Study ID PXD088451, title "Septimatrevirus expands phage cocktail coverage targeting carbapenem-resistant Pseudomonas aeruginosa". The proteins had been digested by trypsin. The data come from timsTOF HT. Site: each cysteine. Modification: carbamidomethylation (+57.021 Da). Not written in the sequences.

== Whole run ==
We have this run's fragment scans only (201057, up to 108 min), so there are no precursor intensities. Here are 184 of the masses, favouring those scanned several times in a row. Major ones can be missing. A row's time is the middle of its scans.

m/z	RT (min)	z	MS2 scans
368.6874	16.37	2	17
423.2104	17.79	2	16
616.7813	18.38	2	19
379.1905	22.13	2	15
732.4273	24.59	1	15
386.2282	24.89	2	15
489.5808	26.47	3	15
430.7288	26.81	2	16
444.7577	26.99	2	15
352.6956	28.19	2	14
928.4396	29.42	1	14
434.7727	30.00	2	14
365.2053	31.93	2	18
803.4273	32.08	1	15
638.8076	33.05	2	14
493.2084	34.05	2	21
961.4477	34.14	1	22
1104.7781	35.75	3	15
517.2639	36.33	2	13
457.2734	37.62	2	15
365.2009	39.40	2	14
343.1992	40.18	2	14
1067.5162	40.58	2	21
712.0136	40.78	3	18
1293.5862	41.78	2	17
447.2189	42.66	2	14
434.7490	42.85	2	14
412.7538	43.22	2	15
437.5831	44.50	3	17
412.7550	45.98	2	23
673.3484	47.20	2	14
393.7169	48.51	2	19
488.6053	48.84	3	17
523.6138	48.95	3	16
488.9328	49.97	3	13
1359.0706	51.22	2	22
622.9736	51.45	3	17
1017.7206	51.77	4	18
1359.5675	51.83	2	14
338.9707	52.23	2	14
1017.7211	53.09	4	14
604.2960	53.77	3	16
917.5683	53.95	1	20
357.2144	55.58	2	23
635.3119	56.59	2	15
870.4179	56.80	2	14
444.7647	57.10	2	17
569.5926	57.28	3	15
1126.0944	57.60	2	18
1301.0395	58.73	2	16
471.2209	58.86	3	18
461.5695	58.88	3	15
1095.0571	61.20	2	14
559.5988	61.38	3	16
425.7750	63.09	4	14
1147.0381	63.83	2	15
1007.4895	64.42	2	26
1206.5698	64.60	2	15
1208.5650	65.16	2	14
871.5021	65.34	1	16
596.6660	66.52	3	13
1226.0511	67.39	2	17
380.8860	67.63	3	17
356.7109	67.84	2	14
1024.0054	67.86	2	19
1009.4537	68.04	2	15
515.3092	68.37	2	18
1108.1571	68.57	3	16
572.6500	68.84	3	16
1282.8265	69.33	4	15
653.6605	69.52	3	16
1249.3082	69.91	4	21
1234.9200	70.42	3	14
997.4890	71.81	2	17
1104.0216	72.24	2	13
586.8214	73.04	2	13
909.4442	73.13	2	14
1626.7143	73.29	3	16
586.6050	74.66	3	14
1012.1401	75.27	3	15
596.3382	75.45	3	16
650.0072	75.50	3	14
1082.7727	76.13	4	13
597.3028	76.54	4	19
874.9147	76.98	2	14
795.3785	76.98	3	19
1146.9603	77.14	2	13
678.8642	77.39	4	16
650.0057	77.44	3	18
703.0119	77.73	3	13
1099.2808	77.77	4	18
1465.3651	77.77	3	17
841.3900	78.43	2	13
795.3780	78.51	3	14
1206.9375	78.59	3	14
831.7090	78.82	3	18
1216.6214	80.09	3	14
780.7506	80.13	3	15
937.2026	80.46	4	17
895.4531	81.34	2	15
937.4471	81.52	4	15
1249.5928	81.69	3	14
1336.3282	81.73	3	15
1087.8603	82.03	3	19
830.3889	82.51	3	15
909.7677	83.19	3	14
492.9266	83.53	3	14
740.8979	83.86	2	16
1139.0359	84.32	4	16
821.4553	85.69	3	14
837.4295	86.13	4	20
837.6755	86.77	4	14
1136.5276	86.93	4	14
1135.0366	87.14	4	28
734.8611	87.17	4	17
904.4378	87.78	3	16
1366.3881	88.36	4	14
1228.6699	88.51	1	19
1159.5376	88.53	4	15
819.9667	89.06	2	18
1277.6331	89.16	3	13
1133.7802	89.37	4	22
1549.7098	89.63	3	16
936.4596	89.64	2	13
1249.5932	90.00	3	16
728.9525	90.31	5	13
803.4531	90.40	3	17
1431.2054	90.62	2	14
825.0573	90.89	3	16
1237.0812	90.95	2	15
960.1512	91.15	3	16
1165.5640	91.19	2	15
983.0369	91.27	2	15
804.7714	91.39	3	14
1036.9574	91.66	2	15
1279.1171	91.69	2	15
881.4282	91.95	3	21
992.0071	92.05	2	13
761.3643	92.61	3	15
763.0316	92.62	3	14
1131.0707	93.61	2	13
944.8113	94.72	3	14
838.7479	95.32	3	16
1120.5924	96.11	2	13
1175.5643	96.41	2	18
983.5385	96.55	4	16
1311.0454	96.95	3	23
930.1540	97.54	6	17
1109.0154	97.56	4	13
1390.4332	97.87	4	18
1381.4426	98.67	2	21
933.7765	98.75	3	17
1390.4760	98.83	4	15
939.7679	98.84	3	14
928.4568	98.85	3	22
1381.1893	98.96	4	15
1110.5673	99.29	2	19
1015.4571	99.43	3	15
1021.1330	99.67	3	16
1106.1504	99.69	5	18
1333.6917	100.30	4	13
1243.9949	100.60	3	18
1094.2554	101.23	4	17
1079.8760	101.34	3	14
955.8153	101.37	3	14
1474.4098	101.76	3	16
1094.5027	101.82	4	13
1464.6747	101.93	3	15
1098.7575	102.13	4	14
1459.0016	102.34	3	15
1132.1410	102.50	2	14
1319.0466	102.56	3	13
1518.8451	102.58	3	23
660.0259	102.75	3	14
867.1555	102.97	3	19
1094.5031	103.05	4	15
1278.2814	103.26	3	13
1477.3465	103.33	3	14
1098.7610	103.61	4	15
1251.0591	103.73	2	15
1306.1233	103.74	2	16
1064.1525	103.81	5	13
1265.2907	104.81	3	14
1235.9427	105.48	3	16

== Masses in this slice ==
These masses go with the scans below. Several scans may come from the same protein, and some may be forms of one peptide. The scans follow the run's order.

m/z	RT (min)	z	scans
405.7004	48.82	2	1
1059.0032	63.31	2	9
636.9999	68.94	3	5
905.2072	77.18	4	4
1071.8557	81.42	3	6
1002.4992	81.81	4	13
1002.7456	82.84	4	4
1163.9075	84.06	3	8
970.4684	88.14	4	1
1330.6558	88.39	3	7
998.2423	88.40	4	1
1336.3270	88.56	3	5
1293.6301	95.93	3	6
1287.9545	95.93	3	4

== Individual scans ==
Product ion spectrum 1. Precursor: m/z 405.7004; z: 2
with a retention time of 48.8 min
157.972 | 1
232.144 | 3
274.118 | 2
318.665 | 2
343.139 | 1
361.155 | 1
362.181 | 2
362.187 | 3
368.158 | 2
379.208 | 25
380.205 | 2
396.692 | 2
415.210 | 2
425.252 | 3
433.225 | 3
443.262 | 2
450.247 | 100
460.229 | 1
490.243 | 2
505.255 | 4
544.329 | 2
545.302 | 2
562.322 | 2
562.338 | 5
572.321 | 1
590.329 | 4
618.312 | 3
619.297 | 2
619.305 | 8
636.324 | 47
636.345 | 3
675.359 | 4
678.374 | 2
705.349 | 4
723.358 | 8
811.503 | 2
Ranked matches:
  SSWAFGR	firm
Labelled peaks: {"y(2)": 232.144, "internal-SW": 274.118, "y(5)^2": 318.665, "b(3)-H2O": 343.139, "b(3)": 361.155, "y(6)^2": 362.181, "y(3)": 379.208, "p-H2O^2": 396.692, "y(4)-NH3": 433.225, "y(4)": 450.247, "y(5)-NH3": 619.297, "y(5)": 636.324, "y(6)-H2O": 705.349, "y(6)": 723.358}

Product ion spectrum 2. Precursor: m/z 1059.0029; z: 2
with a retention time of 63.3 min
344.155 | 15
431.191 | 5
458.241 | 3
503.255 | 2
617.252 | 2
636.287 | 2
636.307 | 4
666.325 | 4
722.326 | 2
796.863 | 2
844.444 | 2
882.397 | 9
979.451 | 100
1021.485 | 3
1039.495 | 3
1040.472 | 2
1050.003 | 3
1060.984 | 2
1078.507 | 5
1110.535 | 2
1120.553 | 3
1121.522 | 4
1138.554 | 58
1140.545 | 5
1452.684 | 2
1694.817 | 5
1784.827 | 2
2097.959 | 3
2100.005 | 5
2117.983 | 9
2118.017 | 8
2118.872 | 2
Ranked matches:
  QNFIYSGTQVPPPADASPGGN	good
Labelled peaks: {"y(4)": 344.155, "y(5)": 431.191, "b(4)": 503.255, "y(7)": 617.252, "b(5)": 666.325, "y(10)": 882.397, "y(11)": 979.451, "b(9)-H2O": 1021.485, "b(9)": 1039.495, "p-H2O^2": 1050.003, "y(12)": 1078.507, "b(10)-H2O": 1120.553, "b(10)-NH3": 1121.522, "b(10)": 1138.554}

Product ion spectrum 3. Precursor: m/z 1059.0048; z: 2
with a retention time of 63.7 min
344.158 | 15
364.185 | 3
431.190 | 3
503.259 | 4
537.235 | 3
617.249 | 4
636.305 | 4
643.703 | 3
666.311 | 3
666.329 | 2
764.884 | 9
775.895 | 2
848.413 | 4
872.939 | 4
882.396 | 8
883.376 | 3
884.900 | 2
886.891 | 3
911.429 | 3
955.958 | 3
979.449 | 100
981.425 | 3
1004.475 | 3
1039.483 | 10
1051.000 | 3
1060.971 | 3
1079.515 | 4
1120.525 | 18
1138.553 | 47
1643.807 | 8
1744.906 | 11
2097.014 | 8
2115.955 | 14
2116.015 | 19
Same precursor as scan 2 and at about the same time. Shared peaks include scan 2's b(5), b(9), b(10), y(4), y(5), y(7), y(10) and y(11).
Ranked matches:
  QNFIYSGTQVPPPADASPGGN	good
Labelled peaks: {"y(4)": 344.158, "internal-IYS": 364.185, "y(5)": 431.190, "b(4)": 503.259, "y(7)": 617.249, "b(5)": 666.329, "y(10)": 882.396, "b(8)": 911.429, "y(11)": 979.449, "b(9)": 1039.483, "b(10)-H2O": 1120.525, "b(10)": 1138.553}

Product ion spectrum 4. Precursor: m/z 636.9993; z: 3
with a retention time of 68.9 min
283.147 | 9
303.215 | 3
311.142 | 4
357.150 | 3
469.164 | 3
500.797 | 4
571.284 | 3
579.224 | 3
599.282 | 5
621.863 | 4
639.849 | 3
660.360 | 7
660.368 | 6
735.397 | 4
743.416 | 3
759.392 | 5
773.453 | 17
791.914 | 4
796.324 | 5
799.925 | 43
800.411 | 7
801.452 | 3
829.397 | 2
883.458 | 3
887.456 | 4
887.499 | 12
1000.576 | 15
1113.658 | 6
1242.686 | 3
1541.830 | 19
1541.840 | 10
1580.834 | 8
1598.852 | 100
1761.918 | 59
Ranked matches:
  FYGGGNAEILNLDEIRK	firm
Labelled peaks: {"a(2)": 283.147, "y(2)": 303.215, "b(2)": 311.142, "y(8)^2": 500.797, "b(6)-NH3": 579.224, "y(10)^2": 621.863, "y(5)": 660.368, "y(6)": 773.453, "b(8)": 796.324, "y(15)^2": 799.925, "y(7)": 887.499, "y(8)": 1000.576, "y(9)": 1113.658, "y(10)": 1242.686, "y(14)": 1541.830, "y(15)-H2O": 1580.834, "y(15)": 1598.852, "y(16)": 1761.918}

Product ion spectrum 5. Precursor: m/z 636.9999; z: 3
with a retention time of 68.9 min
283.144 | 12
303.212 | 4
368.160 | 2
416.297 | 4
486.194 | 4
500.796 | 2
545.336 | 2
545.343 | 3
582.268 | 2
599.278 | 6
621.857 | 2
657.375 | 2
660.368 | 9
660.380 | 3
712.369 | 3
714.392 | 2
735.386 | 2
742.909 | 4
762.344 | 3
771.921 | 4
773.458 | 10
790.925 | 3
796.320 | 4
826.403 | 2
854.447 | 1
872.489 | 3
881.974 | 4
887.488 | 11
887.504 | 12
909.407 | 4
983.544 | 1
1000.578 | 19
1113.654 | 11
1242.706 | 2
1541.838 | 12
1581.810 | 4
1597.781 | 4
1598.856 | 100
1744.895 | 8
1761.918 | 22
Same precursor as scan 4 and at about the same time. Recurring here: scan 4's y(8), y(8)^2, y(9), y(10), y(10)^2, y(14), y(15) and y(16).
Ranked matches:
  FYGGGNAEILNLDEIRK	firm
Labelled peaks: {"a(2)": 283.144, "y(2)": 303.212, "b(3)": 368.160, "y(3)": 416.297, "y(8)^2": 500.796, "y(4)": 545.343, "y(10)^2": 621.857, "y(11)^2": 657.375, "y(5)": 660.368, "y(12)^2": 714.392, "y(13)^2": 742.909, "y(6)": 773.458, "y(15)-H2O^2": 790.925, "b(8)": 796.320, "y(7)": 887.488, "b(9)": 909.407, "y(8)-NH3": 983.544, "y(8)": 1000.578, "y(9)": 1113.654, "y(10)": 1242.706, "y(14)": 1541.838, "y(15)-NH3": 1581.810, "y(15)": 1598.856, "b(16)-H2O": 1744.895, "y(16)": 1761.918}

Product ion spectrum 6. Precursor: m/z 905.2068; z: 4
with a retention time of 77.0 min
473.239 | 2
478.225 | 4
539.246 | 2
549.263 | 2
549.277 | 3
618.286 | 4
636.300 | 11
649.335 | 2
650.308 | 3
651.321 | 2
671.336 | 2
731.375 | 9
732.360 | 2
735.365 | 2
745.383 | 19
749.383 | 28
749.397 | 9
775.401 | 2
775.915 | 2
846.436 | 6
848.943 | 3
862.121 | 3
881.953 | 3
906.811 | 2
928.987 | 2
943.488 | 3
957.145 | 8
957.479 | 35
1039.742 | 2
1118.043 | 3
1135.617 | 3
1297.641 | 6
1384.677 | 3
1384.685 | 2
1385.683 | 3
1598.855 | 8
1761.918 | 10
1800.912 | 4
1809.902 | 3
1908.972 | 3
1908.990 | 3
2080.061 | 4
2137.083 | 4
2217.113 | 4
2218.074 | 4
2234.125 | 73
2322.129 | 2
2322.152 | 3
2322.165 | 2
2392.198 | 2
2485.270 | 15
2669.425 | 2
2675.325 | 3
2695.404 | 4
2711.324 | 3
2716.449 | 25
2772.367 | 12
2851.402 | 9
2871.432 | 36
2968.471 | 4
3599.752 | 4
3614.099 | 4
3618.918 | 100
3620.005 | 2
Ranked matches:
  IYSGTQVPPPADASPGGNFYGGGNAEILNLDEIRK	good
Labelled peaks: {"internal-PPADAS": 539.246, "b(6)": 650.308, "b(7)-H2O": 731.375, "b(7)-NH3": 732.360, "y(21)^3": 745.383, "b(7)": 749.383, "b(8)": 846.436, "b(9)": 943.488, "y(28)^3": 957.145, "b(13)": 1297.641, "b(14)": 1384.677, "b(14) 13C": 1385.683, "y(15)": 1598.855, "y(16)": 1761.918, "y(17)": 1908.990, "y(19)": 2080.061, "y(20)": 2137.083, "y(21)-NH3": 2217.113, "y(21)": 2234.125, "y(23)": 2392.198, "y(26)": 2675.325, "y(27)": 2772.367, "y(28)-H2O": 2851.402, "y(29)": 2968.471}

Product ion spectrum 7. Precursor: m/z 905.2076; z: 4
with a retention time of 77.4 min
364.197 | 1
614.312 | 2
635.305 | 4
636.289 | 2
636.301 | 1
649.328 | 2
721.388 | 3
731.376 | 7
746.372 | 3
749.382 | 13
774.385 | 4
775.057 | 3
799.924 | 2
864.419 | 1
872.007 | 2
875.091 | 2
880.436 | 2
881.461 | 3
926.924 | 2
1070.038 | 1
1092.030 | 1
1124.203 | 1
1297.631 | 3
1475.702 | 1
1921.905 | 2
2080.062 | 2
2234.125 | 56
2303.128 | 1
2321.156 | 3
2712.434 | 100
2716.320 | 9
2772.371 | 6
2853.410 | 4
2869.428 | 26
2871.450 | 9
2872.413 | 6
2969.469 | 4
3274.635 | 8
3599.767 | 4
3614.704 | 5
The same precursor as scan 6 and at about the same time. Shared peaks include scan 6's b(7), b(13), y(19), y(21) and y(27).
Ranked matches:
  IYSGTQVPPPADASPGGNFYGGGNAEILNLDEIRK	tentative
Labelled peaks: {"a(7)": 721.388, "b(7)-H2O": 731.376, "b(7)": 749.382, "y(22)^3": 774.385, "y(15)^2": 799.924, "y(16)^2": 881.461, "b(13)": 1297.631, "y(19)": 2080.062, "y(21)": 2234.125, "y(22)-H2O": 2303.128, "y(22)": 2321.156, "y(27)": 2772.371, "y(28)": 2869.428}

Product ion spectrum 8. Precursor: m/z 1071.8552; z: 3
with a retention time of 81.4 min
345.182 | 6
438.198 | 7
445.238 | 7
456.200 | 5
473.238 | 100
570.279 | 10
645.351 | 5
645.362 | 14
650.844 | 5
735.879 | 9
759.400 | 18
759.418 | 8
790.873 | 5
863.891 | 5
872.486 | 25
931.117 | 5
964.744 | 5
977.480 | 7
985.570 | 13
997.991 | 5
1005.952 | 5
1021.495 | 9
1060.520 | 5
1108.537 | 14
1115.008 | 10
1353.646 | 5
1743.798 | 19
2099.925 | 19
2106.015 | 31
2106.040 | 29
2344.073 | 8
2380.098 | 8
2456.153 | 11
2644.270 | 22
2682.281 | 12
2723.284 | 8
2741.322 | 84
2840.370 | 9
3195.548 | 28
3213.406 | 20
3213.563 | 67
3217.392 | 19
Ranked matches:
  SGTQVPPPADASPGGNFYGGGNAEILNLDEIR	good
Labelled peaks: {"a(5)": 445.238, "b(5)-NH3": 456.200, "b(5)": 473.238, "b(6)": 570.279, "y(5)": 645.362, "y(14)^2": 735.879, "y(6)": 759.400, "y(7)": 872.486, "y(8)": 985.570, "b(11)": 1021.495, "b(12)": 1108.537, "b(18)": 1743.798, "b(23)": 2099.925, "y(20)": 2106.015, "y(26)": 2644.270, "b(28)": 2682.281, "y(27)-H2O": 2723.284, "y(27)": 2741.322, "y(28)": 2840.370, "p": 3213.563}

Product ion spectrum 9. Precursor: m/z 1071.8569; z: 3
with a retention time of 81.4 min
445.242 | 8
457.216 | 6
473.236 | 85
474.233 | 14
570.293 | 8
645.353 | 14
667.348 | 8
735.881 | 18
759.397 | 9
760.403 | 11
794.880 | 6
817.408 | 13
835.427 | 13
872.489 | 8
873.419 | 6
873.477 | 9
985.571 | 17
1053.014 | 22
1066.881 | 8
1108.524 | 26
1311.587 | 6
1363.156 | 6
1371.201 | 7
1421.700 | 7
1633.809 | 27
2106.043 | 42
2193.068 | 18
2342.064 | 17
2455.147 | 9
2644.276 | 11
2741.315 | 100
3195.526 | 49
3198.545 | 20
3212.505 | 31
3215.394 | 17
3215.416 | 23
The same precursor as scan 8 and at about the same time. Shared peaks include that scan's y(5), y(6), y(7), y(8), y(14)^2, y(20), y(26) and y(27).
Ranked matches:
  SGTQVPPPADASPGGNFYGGGNAEILNLDEIR	good
Labelled peaks: {"a(5)": 445.242, "b(5)": 473.236, "b(6)": 570.293, "y(5)": 645.353, "b(7)": 667.348, "y(14)^2": 735.881, "y(6)": 759.397, "y(15)^2": 817.408, "b(9)": 835.427, "y(7)": 872.489, "y(8)": 985.571, "b(12)": 1108.524, "y(15)": 1633.809, "y(20)": 2106.043, "y(21)": 2193.068, "b(25)": 2342.064, "b(26)": 2455.147, "y(26)": 2644.276, "y(27)": 2741.315}

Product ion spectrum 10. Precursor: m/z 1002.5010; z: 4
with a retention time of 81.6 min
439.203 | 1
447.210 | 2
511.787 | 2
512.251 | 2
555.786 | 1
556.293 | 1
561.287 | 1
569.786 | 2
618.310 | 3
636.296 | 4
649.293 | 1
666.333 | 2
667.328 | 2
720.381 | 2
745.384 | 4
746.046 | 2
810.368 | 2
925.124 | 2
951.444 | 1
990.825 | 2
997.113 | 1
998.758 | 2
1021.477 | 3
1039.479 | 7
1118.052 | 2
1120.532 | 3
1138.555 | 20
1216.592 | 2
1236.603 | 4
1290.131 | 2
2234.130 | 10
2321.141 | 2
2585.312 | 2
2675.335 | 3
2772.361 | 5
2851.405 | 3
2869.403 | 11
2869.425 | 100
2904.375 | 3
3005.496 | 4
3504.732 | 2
Compared with scan 6, the neutral mass is about 389.18 Da heavier. Shared peaks include scan 6's y(21), y(21)^3, y(26) and y(27). Moved by the same mass: that scan's b(6) to 1039.479 (b(9) here), b(7) to 1138.555 (b(10) here).
Ranked matches:
  QNFIYSGTQVPPPADASPGGNFYGGGNAEILNLDEIRK	tentative
Labelled peaks: {"b(5)-NH3": 649.293, "b(5)": 666.333, "y(21)^3": 745.384, "b(7)": 810.368, "b(9)-H2O": 1021.477, "b(9)": 1039.479, "b(10)-H2O": 1120.532, "b(10)": 1138.555, "y(21)": 2234.130, "y(22)": 2321.141, "y(26)": 2675.335, "y(27)": 2772.361, "y(28)-H2O": 2851.405, "y(28)": 2869.403, "y(34)": 3504.732}

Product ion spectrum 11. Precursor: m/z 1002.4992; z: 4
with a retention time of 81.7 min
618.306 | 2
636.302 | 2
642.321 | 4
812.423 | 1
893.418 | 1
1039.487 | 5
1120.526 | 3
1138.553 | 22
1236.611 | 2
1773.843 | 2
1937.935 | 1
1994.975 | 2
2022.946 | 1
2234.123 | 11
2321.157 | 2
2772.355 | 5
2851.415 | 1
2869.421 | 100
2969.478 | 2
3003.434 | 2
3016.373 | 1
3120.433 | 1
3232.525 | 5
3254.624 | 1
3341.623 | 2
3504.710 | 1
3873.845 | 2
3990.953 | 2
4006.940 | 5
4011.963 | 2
Compared with scan 6, this peptide measures about 389.17 Da heavier. Recurring here: scan 6's y(21) and y(27). Moved by the same mass: that scan's b(6) to 1039.487 (b(9) here), b(7) to 1138.553 (b(10) here), b(14) to 1773.843 (b(17) here).
Ranked matches:
  QNFIYSGTQVPPPADASPGGNFYGGGNAEILNLDEIRK	tentative
Labelled peaks: {"b(8)-H2O": 893.418, "b(9)": 1039.487, "b(10)": 1138.553, "b(17)": 1773.843, "y(21)": 2234.123, "y(22)": 2321.157, "y(27)": 2772.355, "y(28)-H2O": 2851.415, "y(28)": 2869.421, "b(31)": 3120.433, "y(32)": 3254.624, "y(33)": 3341.623, "y(34)": 3504.710, "p": 4006.940}

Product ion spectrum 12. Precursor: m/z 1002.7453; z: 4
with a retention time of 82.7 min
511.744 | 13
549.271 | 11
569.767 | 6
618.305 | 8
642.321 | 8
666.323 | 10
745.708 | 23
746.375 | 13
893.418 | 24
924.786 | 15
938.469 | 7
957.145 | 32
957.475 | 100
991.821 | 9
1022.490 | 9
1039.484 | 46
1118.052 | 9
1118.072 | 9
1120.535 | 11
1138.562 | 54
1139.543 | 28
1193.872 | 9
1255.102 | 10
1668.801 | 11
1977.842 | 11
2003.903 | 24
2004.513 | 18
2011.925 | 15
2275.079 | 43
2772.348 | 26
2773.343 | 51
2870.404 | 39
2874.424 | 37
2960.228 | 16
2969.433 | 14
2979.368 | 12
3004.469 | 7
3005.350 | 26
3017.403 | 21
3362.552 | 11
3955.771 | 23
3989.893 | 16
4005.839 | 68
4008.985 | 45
Ranked matches:
  QNFIYSGTQVPPPADASPGGN[+0.9840]FYGGGNAEILNLDEIRK	speculative
  QNFIYSGTQVPPPADASPGGNFYGGGNAEILN[+0.9840]LDEIRK	speculative
  QNFIYSGTQVPPPADASPGGNFYGGGN[+0.9840]AEILNLDEIRK	speculative
Labelled peaks (best match): {"internal-PPPADA": 549.271, "b(5)": 666.323, "y(21)^3": 745.708, "b(8)-H2O": 893.418, "y(28)^3": 957.475, "b(9)": 1039.484, "y(21)^2": 1118.052, "b(10)-H2O": 1120.535, "b(10)": 1138.562, "b(16)-H2O": 1668.801, "y(27)": 2773.343, "y(28)": 2870.404, "y(29)": 2969.433}

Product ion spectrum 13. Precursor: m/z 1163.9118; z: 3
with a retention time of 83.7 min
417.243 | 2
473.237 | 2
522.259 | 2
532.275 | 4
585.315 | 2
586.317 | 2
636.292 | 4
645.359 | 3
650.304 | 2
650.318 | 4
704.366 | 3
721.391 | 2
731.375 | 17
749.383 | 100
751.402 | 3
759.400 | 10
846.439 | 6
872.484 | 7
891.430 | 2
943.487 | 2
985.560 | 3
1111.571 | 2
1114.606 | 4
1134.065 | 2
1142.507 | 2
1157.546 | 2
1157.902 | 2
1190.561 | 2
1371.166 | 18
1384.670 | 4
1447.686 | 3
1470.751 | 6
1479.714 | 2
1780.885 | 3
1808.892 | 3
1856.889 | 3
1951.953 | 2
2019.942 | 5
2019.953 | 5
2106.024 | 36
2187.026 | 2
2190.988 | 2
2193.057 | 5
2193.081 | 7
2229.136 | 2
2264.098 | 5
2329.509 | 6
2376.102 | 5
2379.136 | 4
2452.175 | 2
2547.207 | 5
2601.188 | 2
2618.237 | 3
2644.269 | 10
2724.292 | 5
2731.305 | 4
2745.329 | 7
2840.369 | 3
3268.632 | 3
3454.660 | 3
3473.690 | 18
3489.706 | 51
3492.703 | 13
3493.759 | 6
Compared with scan 6, the neutral mass is about 128.08 Da lighter. Recurring here: scan 6's b(6), b(7), b(8), b(9) and b(14). Moved by the same mass: that scan's y(15) to 1470.751 (y(14) here), y(17) to 1780.885 (y(16) here), y(19) to 1951.953 (y(18) here), y(21) to 2106.024 (y(20) here), y(23) to 2264.098 (y(22) here).
Ranked matches:
  IYSGTQVPPPADASPGGNFYGGGNAEILNLDEIR	firm
Labelled peaks: {"y(3)": 417.243, "b(5)": 522.259, "y(4)": 532.275, "y(5)": 645.359, "b(6)": 650.318, "a(7)": 721.391, "b(7)-H2O": 731.375, "b(7)": 749.383, "y(6)": 759.400, "b(8)": 846.439, "y(7)": 872.484, "b(9)": 943.487, "y(8)": 985.560, "b(11)": 1111.571, "y(9)": 1114.606, "p-H2O^3": 1157.902, "y(27)^2": 1371.166, "b(14)": 1384.670, "y(14)": 1470.751, "y(16)": 1780.885, "b(19)": 1856.889, "y(18)": 1951.953, "b(20)": 2019.942, "y(20)": 2106.024, "b(23)": 2190.988, "y(21)": 2193.057, "y(22)": 2264.098, "b(25)": 2376.102, "y(23)": 2379.136, "y(25)": 2547.207, "b(27)-NH3": 2601.188, "b(27)": 2618.237, "y(26)": 2644.269, "y(27)-NH3": 2724.292, "b(28)": 2731.305, "y(28)": 2840.369, "p": 3489.706}

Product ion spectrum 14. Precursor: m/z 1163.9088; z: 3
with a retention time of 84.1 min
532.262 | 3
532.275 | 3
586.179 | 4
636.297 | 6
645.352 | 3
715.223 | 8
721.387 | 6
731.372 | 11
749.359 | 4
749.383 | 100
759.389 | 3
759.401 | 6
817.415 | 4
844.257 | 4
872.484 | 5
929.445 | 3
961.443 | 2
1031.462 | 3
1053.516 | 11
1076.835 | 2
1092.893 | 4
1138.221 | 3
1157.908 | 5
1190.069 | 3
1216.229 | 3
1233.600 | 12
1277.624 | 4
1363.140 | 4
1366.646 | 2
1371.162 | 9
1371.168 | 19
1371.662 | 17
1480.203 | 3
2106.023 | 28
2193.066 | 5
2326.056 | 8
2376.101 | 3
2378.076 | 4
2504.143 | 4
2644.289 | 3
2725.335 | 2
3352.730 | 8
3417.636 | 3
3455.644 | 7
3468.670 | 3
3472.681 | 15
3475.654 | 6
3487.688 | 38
Same precursor as scan 13 and at about the same time. Shared peaks include scan 13's y(4), y(5), y(6), y(7), y(20), y(21), y(26) and y(27)^2.
Ranked matches:
  IYSGTQVPPPADASPGGNFYGGGNAEILNLDEIR	good
Labelled peaks: {"y(4)": 532.275, "y(5)": 645.352, "a(7)": 721.387, "b(7)-H2O": 731.372, "b(7)": 749.383, "y(6)": 759.401, "y(15)^2": 817.415, "y(7)": 872.484, "y(20)^2": 1053.516, "p-H2O^3": 1157.908, "y(23)^2": 1190.069, "y(27)^2": 1371.162, "y(27)^2 13C": 1371.662, "y(20)": 2106.023, "y(21)": 2193.066, "b(25)": 2376.101, "y(26)": 2644.289}

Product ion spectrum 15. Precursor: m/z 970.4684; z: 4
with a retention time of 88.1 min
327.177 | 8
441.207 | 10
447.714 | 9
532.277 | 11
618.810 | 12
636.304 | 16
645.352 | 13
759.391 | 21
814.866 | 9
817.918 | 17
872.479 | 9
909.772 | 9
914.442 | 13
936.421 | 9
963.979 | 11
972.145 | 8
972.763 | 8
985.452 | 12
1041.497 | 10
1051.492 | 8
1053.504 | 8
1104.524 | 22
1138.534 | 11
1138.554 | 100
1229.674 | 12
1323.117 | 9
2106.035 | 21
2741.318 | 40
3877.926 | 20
Relative to scan 13, this peptide measures about 389.13 Da heavier. The peaks in common include that scan's y(4), y(5), y(6), y(7) and y(20).
Ranked matches:
  QNFIYSGTQVPPPADASPGGNFYGGGNAEILNLDEIR	tentative
Labelled peaks: {"y(4)": 532.277, "y(5)": 645.352, "y(6)": 759.391, "y(7)": 872.479, "y(20)^2": 1053.504, "b(10)": 1138.554, "y(20)": 2106.035, "y(27)": 2741.318}

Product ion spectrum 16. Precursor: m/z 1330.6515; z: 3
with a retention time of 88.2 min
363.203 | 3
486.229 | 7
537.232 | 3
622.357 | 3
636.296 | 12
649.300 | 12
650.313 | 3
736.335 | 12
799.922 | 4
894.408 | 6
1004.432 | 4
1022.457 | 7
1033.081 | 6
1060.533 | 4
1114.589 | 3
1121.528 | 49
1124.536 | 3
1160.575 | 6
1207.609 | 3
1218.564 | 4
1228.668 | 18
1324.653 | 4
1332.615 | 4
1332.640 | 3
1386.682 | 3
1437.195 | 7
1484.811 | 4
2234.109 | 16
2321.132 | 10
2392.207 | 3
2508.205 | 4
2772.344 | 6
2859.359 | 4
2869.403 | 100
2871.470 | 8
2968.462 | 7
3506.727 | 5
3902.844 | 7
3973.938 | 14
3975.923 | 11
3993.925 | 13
Compared with scan 6, this peptide measures about 372.13 Da heavier. The peaks in common include scan 6's y(21), y(23), y(27) and y(29). Moved by the same mass: scan 6's b(6) to 1022.457 (b(9) here), b(7) to 1121.528 (b(10) here), b(8) to 1218.564 (b(11) here).
Ranked matches:
  [-17.0265]-QNFIYSGTQVPPPADASPGGNFYGGGNAEILNLDEIRK	good
Labelled peaks: {"internal-PPPA": 363.203, "b(4)": 486.229, "b(5)": 649.300, "b(6)": 736.335, "y(15)^2": 799.922, "b(8)": 894.408, "b(9)-H2O": 1004.432, "b(9)": 1022.457, "y(20)-NH3^2": 1060.533, "b(10)": 1121.528, "b(11)": 1218.564, "p-H2O^3": 1324.653, "y(27)^2": 1386.682, "y(13)": 1484.811, "y(21)": 2234.109, "y(22)": 2321.132, "y(23)": 2392.207, "y(27)": 2772.344, "y(28)": 2869.403, "y(29)": 2968.462}

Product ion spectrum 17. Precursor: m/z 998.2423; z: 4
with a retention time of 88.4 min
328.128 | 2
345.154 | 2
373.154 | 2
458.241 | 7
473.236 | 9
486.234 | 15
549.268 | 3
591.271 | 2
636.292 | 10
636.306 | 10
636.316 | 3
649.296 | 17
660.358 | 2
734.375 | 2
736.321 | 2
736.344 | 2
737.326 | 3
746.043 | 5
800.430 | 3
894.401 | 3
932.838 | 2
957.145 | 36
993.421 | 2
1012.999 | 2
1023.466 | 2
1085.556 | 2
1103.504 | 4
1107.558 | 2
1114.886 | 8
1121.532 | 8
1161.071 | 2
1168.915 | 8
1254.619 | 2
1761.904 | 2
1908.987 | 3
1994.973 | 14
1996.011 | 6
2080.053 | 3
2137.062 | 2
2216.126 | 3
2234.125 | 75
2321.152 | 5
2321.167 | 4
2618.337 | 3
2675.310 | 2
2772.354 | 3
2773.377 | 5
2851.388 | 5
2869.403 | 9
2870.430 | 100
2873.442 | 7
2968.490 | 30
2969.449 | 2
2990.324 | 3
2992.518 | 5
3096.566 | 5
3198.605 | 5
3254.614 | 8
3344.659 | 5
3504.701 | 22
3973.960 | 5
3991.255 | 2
Same neutral mass as scan 16, in a different charge state and at about the same time. The peaks in common include that scan's b(6), b(8), b(10), y(21), y(22), y(27), y(28) and y(29).
Ranked matches:
  [-17.0265]-QNFIYSGTQVPPPADASPGGNFYGGGNAEILNLDEIRK	good
Labelled peaks: {"a(3)": 345.154, "b(3)": 373.154, "a(4)": 458.241, "b(4)": 486.234, "internal-PPPADA": 549.268, "b(5)": 649.296, "y(5)": 660.358, "b(6)": 736.321, "b(8)": 894.401, "y(28)^3": 957.145, "y(32)^3": 1085.556, "b(10)-H2O": 1103.504, "b(10)": 1121.532, "y(22)^2": 1161.071, "y(34)^3": 1168.915, "y(16)": 1761.904, "y(17)": 1908.987, "y(19)": 2080.053, "y(20)": 2137.062, "y(21)-H2O": 2216.126, "y(21)": 2234.125, "y(22)": 2321.152, "y(26)": 2675.310, "y(27)": 2772.354, "y(27) 13C": 2773.377, "y(28)-H2O": 2851.388, "y(28)": 2869.403, "y(29)": 2968.490, "b(30)": 2990.324, "y(30)": 3096.566, "y(32)": 3254.614, "y(34)": 3504.701}

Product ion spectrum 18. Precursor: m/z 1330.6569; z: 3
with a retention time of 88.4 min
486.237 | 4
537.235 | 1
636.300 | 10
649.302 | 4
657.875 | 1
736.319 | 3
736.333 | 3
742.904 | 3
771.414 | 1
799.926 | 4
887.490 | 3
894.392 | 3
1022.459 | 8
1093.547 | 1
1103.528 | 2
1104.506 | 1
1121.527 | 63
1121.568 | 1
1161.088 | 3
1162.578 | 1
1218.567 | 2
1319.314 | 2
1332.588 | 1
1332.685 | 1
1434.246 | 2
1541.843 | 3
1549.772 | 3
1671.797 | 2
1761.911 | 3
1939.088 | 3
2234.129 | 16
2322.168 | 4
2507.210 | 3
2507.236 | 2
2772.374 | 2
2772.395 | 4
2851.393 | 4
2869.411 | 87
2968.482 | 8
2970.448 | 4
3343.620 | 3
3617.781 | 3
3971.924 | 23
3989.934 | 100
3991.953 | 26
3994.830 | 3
Same neutral mass as scan 17, in a different charge state and at about the same time. Shared peaks include scan 17's b(8), b(10), y(16), y(21), y(22)^2, y(27), y(28) and y(29).
Ranked matches:
  [-17.0265]-QNFIYSGTQVPPPADASPGGNFYGGGNAEILNLDEIRK	good
Labelled peaks: {"b(4)": 486.237, "b(5)": 649.302, "b(6)": 736.333, "y(13)^2": 742.904, "y(14)^2": 771.414, "y(15)^2": 799.926, "y(7)": 887.490, "b(8)": 894.392, "b(9)": 1022.459, "b(10)-H2O": 1103.528, "b(10)-NH3": 1104.506, "b(10)": 1121.527, "y(22)^2": 1161.088, "b(11)": 1218.567, "y(14)": 1541.843, "y(16)": 1761.911, "y(21)": 2234.129, "y(24)": 2507.210, "y(27)": 2772.374, "y(28)-H2O": 2851.393, "y(28)": 2869.411, "y(29)": 2968.482, "y(35)": 3617.781, "p": 3989.934}

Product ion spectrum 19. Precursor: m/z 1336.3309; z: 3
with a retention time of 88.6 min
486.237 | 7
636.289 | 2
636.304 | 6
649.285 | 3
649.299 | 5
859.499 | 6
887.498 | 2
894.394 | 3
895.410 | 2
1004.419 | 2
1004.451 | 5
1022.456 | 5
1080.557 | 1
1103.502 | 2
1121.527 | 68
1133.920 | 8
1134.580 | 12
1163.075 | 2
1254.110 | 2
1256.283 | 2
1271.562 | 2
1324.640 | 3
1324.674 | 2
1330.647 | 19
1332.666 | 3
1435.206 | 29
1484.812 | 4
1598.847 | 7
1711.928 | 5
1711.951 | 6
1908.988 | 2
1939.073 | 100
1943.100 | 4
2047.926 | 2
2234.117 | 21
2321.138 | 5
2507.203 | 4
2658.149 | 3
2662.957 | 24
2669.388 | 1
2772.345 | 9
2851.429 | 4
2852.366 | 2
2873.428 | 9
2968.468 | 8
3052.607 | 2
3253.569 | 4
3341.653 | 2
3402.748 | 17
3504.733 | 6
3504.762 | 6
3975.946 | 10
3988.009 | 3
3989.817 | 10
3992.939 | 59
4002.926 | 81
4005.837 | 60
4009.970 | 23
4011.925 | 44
Relative to scan 18, this peptide measures about 17.02 Da heavier. Shared peaks include that scan's y(7), y(21), y(24), y(27) and y(29).
Ranked matches:
  QNFIYSGTQVPPPADASPGGNFYGGGNAEILNLDEIRK	good
Labelled peaks: {"b(4)-NH3": 486.237, "b(5)-NH3": 649.299, "y(7)": 887.498, "b(8)-NH3": 894.394, "b(9)-NH3": 1022.456, "b(10)-NH3": 1121.527, "y(24)^2": 1254.110, "p-NH3^3": 1330.647, "b(12)": 1332.666, "y(28)^2": 1435.206, "y(13)": 1484.812, "y(15)": 1598.847, "y(17)": 1908.988, "y(21)": 2234.117, "y(22)": 2321.138, "y(24)": 2507.203, "y(27)": 2772.345, "y(28)-H2O": 2851.429, "y(28)-NH3": 2852.366, "y(29)": 2968.468, "y(33)": 3341.653, "y(34)": 3504.733}

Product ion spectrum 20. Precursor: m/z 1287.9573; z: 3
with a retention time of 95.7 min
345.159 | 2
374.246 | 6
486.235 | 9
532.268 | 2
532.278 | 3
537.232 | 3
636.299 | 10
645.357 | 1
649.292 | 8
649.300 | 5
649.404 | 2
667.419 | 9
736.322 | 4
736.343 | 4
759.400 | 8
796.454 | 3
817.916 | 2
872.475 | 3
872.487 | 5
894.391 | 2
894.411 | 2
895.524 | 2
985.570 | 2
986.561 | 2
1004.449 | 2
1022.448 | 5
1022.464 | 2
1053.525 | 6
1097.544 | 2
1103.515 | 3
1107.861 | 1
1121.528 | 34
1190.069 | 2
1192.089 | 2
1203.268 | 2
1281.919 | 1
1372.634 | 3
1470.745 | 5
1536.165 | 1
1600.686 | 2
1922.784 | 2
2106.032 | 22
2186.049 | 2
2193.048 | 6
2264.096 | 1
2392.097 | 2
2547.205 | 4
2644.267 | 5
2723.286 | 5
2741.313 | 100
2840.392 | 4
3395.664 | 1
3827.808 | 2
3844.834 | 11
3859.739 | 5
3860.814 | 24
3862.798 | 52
Compared with scan 16, this peptide measures about 128.08 Da lighter. Shared peaks include that scan's b(4), b(5), b(6), b(8), b(9) and b(10). Shifted by that mass: scan 16's y(21) to 2106.032 (y(20) here), y(22) to 2193.048 (y(21) here), y(23) to 2264.096 (y(22) here), y(27) to 2644.267 (y(26) here), y(28) to 2741.313 (y(27) here).
Ranked matches:
  [-17.0265]-QNFIYSGTQVPPPADASPGGNFYGGGNAEILNLDEIR	firm
Labelled peaks: {"a(3)": 345.159, "b(4)": 486.235, "y(4)": 532.268, "y(5)": 645.357, "b(5)": 649.300, "b(6)": 736.322, "y(6)": 759.400, "y(7)": 872.487, "b(8)": 894.391, "y(8)": 985.570, "b(9)-H2O": 1004.449, "b(9)": 1022.464, "y(20)^2": 1053.525, "b(10)-H2O": 1103.515, "b(10)": 1121.528, "y(23)^2": 1190.069, "y(14)": 1470.745, "y(20)": 2106.032, "y(21)": 2193.048, "y(22)": 2264.096, "b(23)": 2392.097, "y(25)": 2547.205, "y(26)": 2644.267, "y(27)-H2O": 2723.286, "y(27)": 2741.313, "y(28)": 2840.392}

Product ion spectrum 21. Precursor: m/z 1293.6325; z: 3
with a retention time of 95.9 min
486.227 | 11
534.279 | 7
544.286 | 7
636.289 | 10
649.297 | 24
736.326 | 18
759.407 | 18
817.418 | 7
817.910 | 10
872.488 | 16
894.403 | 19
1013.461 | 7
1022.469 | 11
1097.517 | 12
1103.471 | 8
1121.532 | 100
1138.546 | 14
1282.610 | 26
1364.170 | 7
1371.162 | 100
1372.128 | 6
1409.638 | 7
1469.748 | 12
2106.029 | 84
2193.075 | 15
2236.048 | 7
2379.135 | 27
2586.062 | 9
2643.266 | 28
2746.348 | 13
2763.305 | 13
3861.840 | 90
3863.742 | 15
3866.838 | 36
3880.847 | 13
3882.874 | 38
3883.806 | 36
Against scan 20, this peptide measures about 17.03 Da heavier. The peaks in common include that scan's y(6), y(7), y(20) and y(21). Moved by the same mass: scan 20's b(10) to 1138.546.
Ranked matches:
  QNFIYSGTQVPPPADASPGGNFYGGGNAEILNLDEIR	tentative
Labelled peaks: {"b(4)-NH3": 486.227, "b(5)-NH3": 649.297, "b(6)-NH3": 736.326, "y(6)": 759.407, "y(15)^2": 817.418, "y(7)": 872.488, "b(8)-NH3": 894.403, "b(9)-NH3": 1022.469, "b(10)-NH3": 1121.532, "b(10)": 1138.546, "y(27)^2": 1371.162, "y(20)": 2106.029, "y(21)": 2193.075, "y(23)": 2379.135}

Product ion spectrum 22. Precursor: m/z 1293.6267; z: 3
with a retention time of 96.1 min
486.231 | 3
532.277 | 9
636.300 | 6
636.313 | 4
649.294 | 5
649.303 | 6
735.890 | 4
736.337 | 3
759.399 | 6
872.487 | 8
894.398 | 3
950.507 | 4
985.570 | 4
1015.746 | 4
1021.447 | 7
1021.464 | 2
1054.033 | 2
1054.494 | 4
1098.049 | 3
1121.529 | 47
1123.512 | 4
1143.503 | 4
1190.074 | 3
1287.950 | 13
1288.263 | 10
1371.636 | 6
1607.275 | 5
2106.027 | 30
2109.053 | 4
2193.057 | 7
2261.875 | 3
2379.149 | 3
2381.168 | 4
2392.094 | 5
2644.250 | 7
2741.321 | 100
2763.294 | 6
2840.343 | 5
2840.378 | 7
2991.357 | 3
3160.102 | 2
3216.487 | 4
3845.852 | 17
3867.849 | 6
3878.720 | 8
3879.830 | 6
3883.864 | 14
Relative to scan 20, the neutral mass is about 17.01 Da heavier. Shared peaks include scan 20's y(7), y(8), y(20), y(21), y(23)^2, y(26), y(27) and y(28).
Ranked matches:
  QNFIYSGTQVPPPADASPGGNFYGGGNAEILNLDEIR	good
Labelled peaks: {"b(4)-NH3": 486.231, "y(4)": 532.277, "b(5)-NH3": 649.294, "y(14)^2": 735.890, "b(6)-NH3": 736.337, "y(6)": 759.399, "y(7)": 872.487, "b(8)-NH3": 894.398, "y(8)": 985.570, "b(9)-H2O": 1021.464, "b(10)-NH3": 1121.529, "y(23)^2": 1190.074, "p-NH3^3": 1287.950, "y(32)^2": 1607.275, "y(20)": 2106.027, "y(21)": 2193.057, "y(23)": 2379.149, "b(23)-NH3": 2392.094, "y(26)": 2644.250, "y(27)": 2741.321, "y(28)": 2840.378, "b(32)-H2O": 3216.487}

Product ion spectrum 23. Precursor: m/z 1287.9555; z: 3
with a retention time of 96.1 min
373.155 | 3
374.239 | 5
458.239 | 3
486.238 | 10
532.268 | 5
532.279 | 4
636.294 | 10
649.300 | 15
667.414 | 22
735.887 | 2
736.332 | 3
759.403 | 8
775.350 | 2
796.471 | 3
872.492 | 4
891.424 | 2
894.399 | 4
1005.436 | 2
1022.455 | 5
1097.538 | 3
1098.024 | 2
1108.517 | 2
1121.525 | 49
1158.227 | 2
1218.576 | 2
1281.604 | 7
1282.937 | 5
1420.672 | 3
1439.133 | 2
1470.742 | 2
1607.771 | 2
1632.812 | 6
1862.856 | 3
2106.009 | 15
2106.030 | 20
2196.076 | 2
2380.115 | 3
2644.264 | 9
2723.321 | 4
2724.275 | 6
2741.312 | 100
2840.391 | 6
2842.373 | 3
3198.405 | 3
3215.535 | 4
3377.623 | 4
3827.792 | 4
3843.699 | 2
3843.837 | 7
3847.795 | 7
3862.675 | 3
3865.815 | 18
Same precursor as scan 20 and at about the same time. The peaks in common include that scan's y(4), y(6), y(7), y(14), y(20), y(26), y(27) and y(28).
Ranked matches:
  [-17.0265]-QNFIYSGTQVPPPADASPGGNFYGGGNAEILNLDEIR	good
Labelled peaks: {"b(3)": 373.155, "a(4)": 458.239, "b(4)": 486.238, "y(4)": 532.268, "b(5)": 649.300, "y(14)^2": 735.887, "b(6)": 736.332, "y(6)": 759.403, "b(7)-H2O": 775.350, "y(7)": 872.492, "b(8)": 894.399, "b(9)-NH3": 1005.436, "b(9)": 1022.455, "b(10)": 1121.525, "b(11)": 1218.576, "y(28)^2": 1420.672, "y(14)": 1470.742, "y(20)": 2106.030, "y(26)": 2644.264, "y(27)-H2O": 2723.321, "y(27)-NH3": 2724.275, "y(27)": 2741.312, "y(28)": 2840.391}

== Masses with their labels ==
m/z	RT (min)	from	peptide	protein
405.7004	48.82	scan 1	SSWAFGR	Uncharacterized protein (A0A6M4B741)
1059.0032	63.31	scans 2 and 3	QNFIYSGTQVPPPADASPGGN	Uncharacterized protein (A0A6M4B741)
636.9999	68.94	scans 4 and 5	FYGGGNAEILNLDEIRK	Uncharacterized protein (A0A6M4B741)
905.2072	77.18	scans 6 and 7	IYSGTQVPPPADASPGGNFYGGGNAEILNLDEIRK	Uncharacterized protein (A0A6M4B741)
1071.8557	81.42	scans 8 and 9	SGTQVPPPADASPGGNFYGGGNAEILNLDEIR	Uncharacterized protein (A0A6M4B741)
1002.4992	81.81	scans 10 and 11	QNFIYSGTQVPPPADASPGGNFYGGGNAEILNLDEIRK (uncertain)	Uncharacterized protein (A0A6M4B741), if the peptide is right
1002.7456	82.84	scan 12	QNFIYSGTQVPPPADASPGGN[+0.9840]FYGGGNAEILNLDEIRK (only a guess)	Uncharacterized protein (A0A6M4B741), if the peptide is right
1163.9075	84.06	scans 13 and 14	IYSGTQVPPPADASPGGNFYGGGNAEILNLDEIR	Uncharacterized protein (A0A6M4B741)
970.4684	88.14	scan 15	QNFIYSGTQVPPPADASPGGNFYGGGNAEILNLDEIR (uncertain)	Uncharacterized protein (A0A6M4B741), if the peptide is right
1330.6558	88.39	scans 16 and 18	[-17.0265]-QNFIYSGTQVPPPADASPGGNFYGGGNAEILNLDEIRK	Uncharacterized protein (A0A6M4B741)
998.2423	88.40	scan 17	[-17.0265]-QNFIYSGTQVPPPADASPGGNFYGGGNAEILNLDEIRK	Uncharacterized protein (A0A6M4B741)
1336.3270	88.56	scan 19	QNFIYSGTQVPPPADASPGGNFYGGGNAEILNLDEIRK	Uncharacterized protein (A0A6M4B741)
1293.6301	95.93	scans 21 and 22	QNFIYSGTQVPPPADASPGGNFYGGGNAEILNLDEIR	Uncharacterized protein (A0A6M4B741)
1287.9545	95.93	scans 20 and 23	[-17.0265]-QNFIYSGTQVPPPADASPGGNFYGGGNAEILNLDEIR	Uncharacterized protein (A0A6M4B741)

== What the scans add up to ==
- Scans 1, 2, 3, 4, 5, 6, 8, 9, 13, 14, 16, 17, 18, 19, 20, 22 and 23: 8 peptides of Uncharacterized protein (A0A6M4B741, Pseudomonas phage Epa15). These scans cover residues 82-88 and 91-128 of its 504 residues. Scans 7, 10, 11, 12, 15 and 21 may belong here too.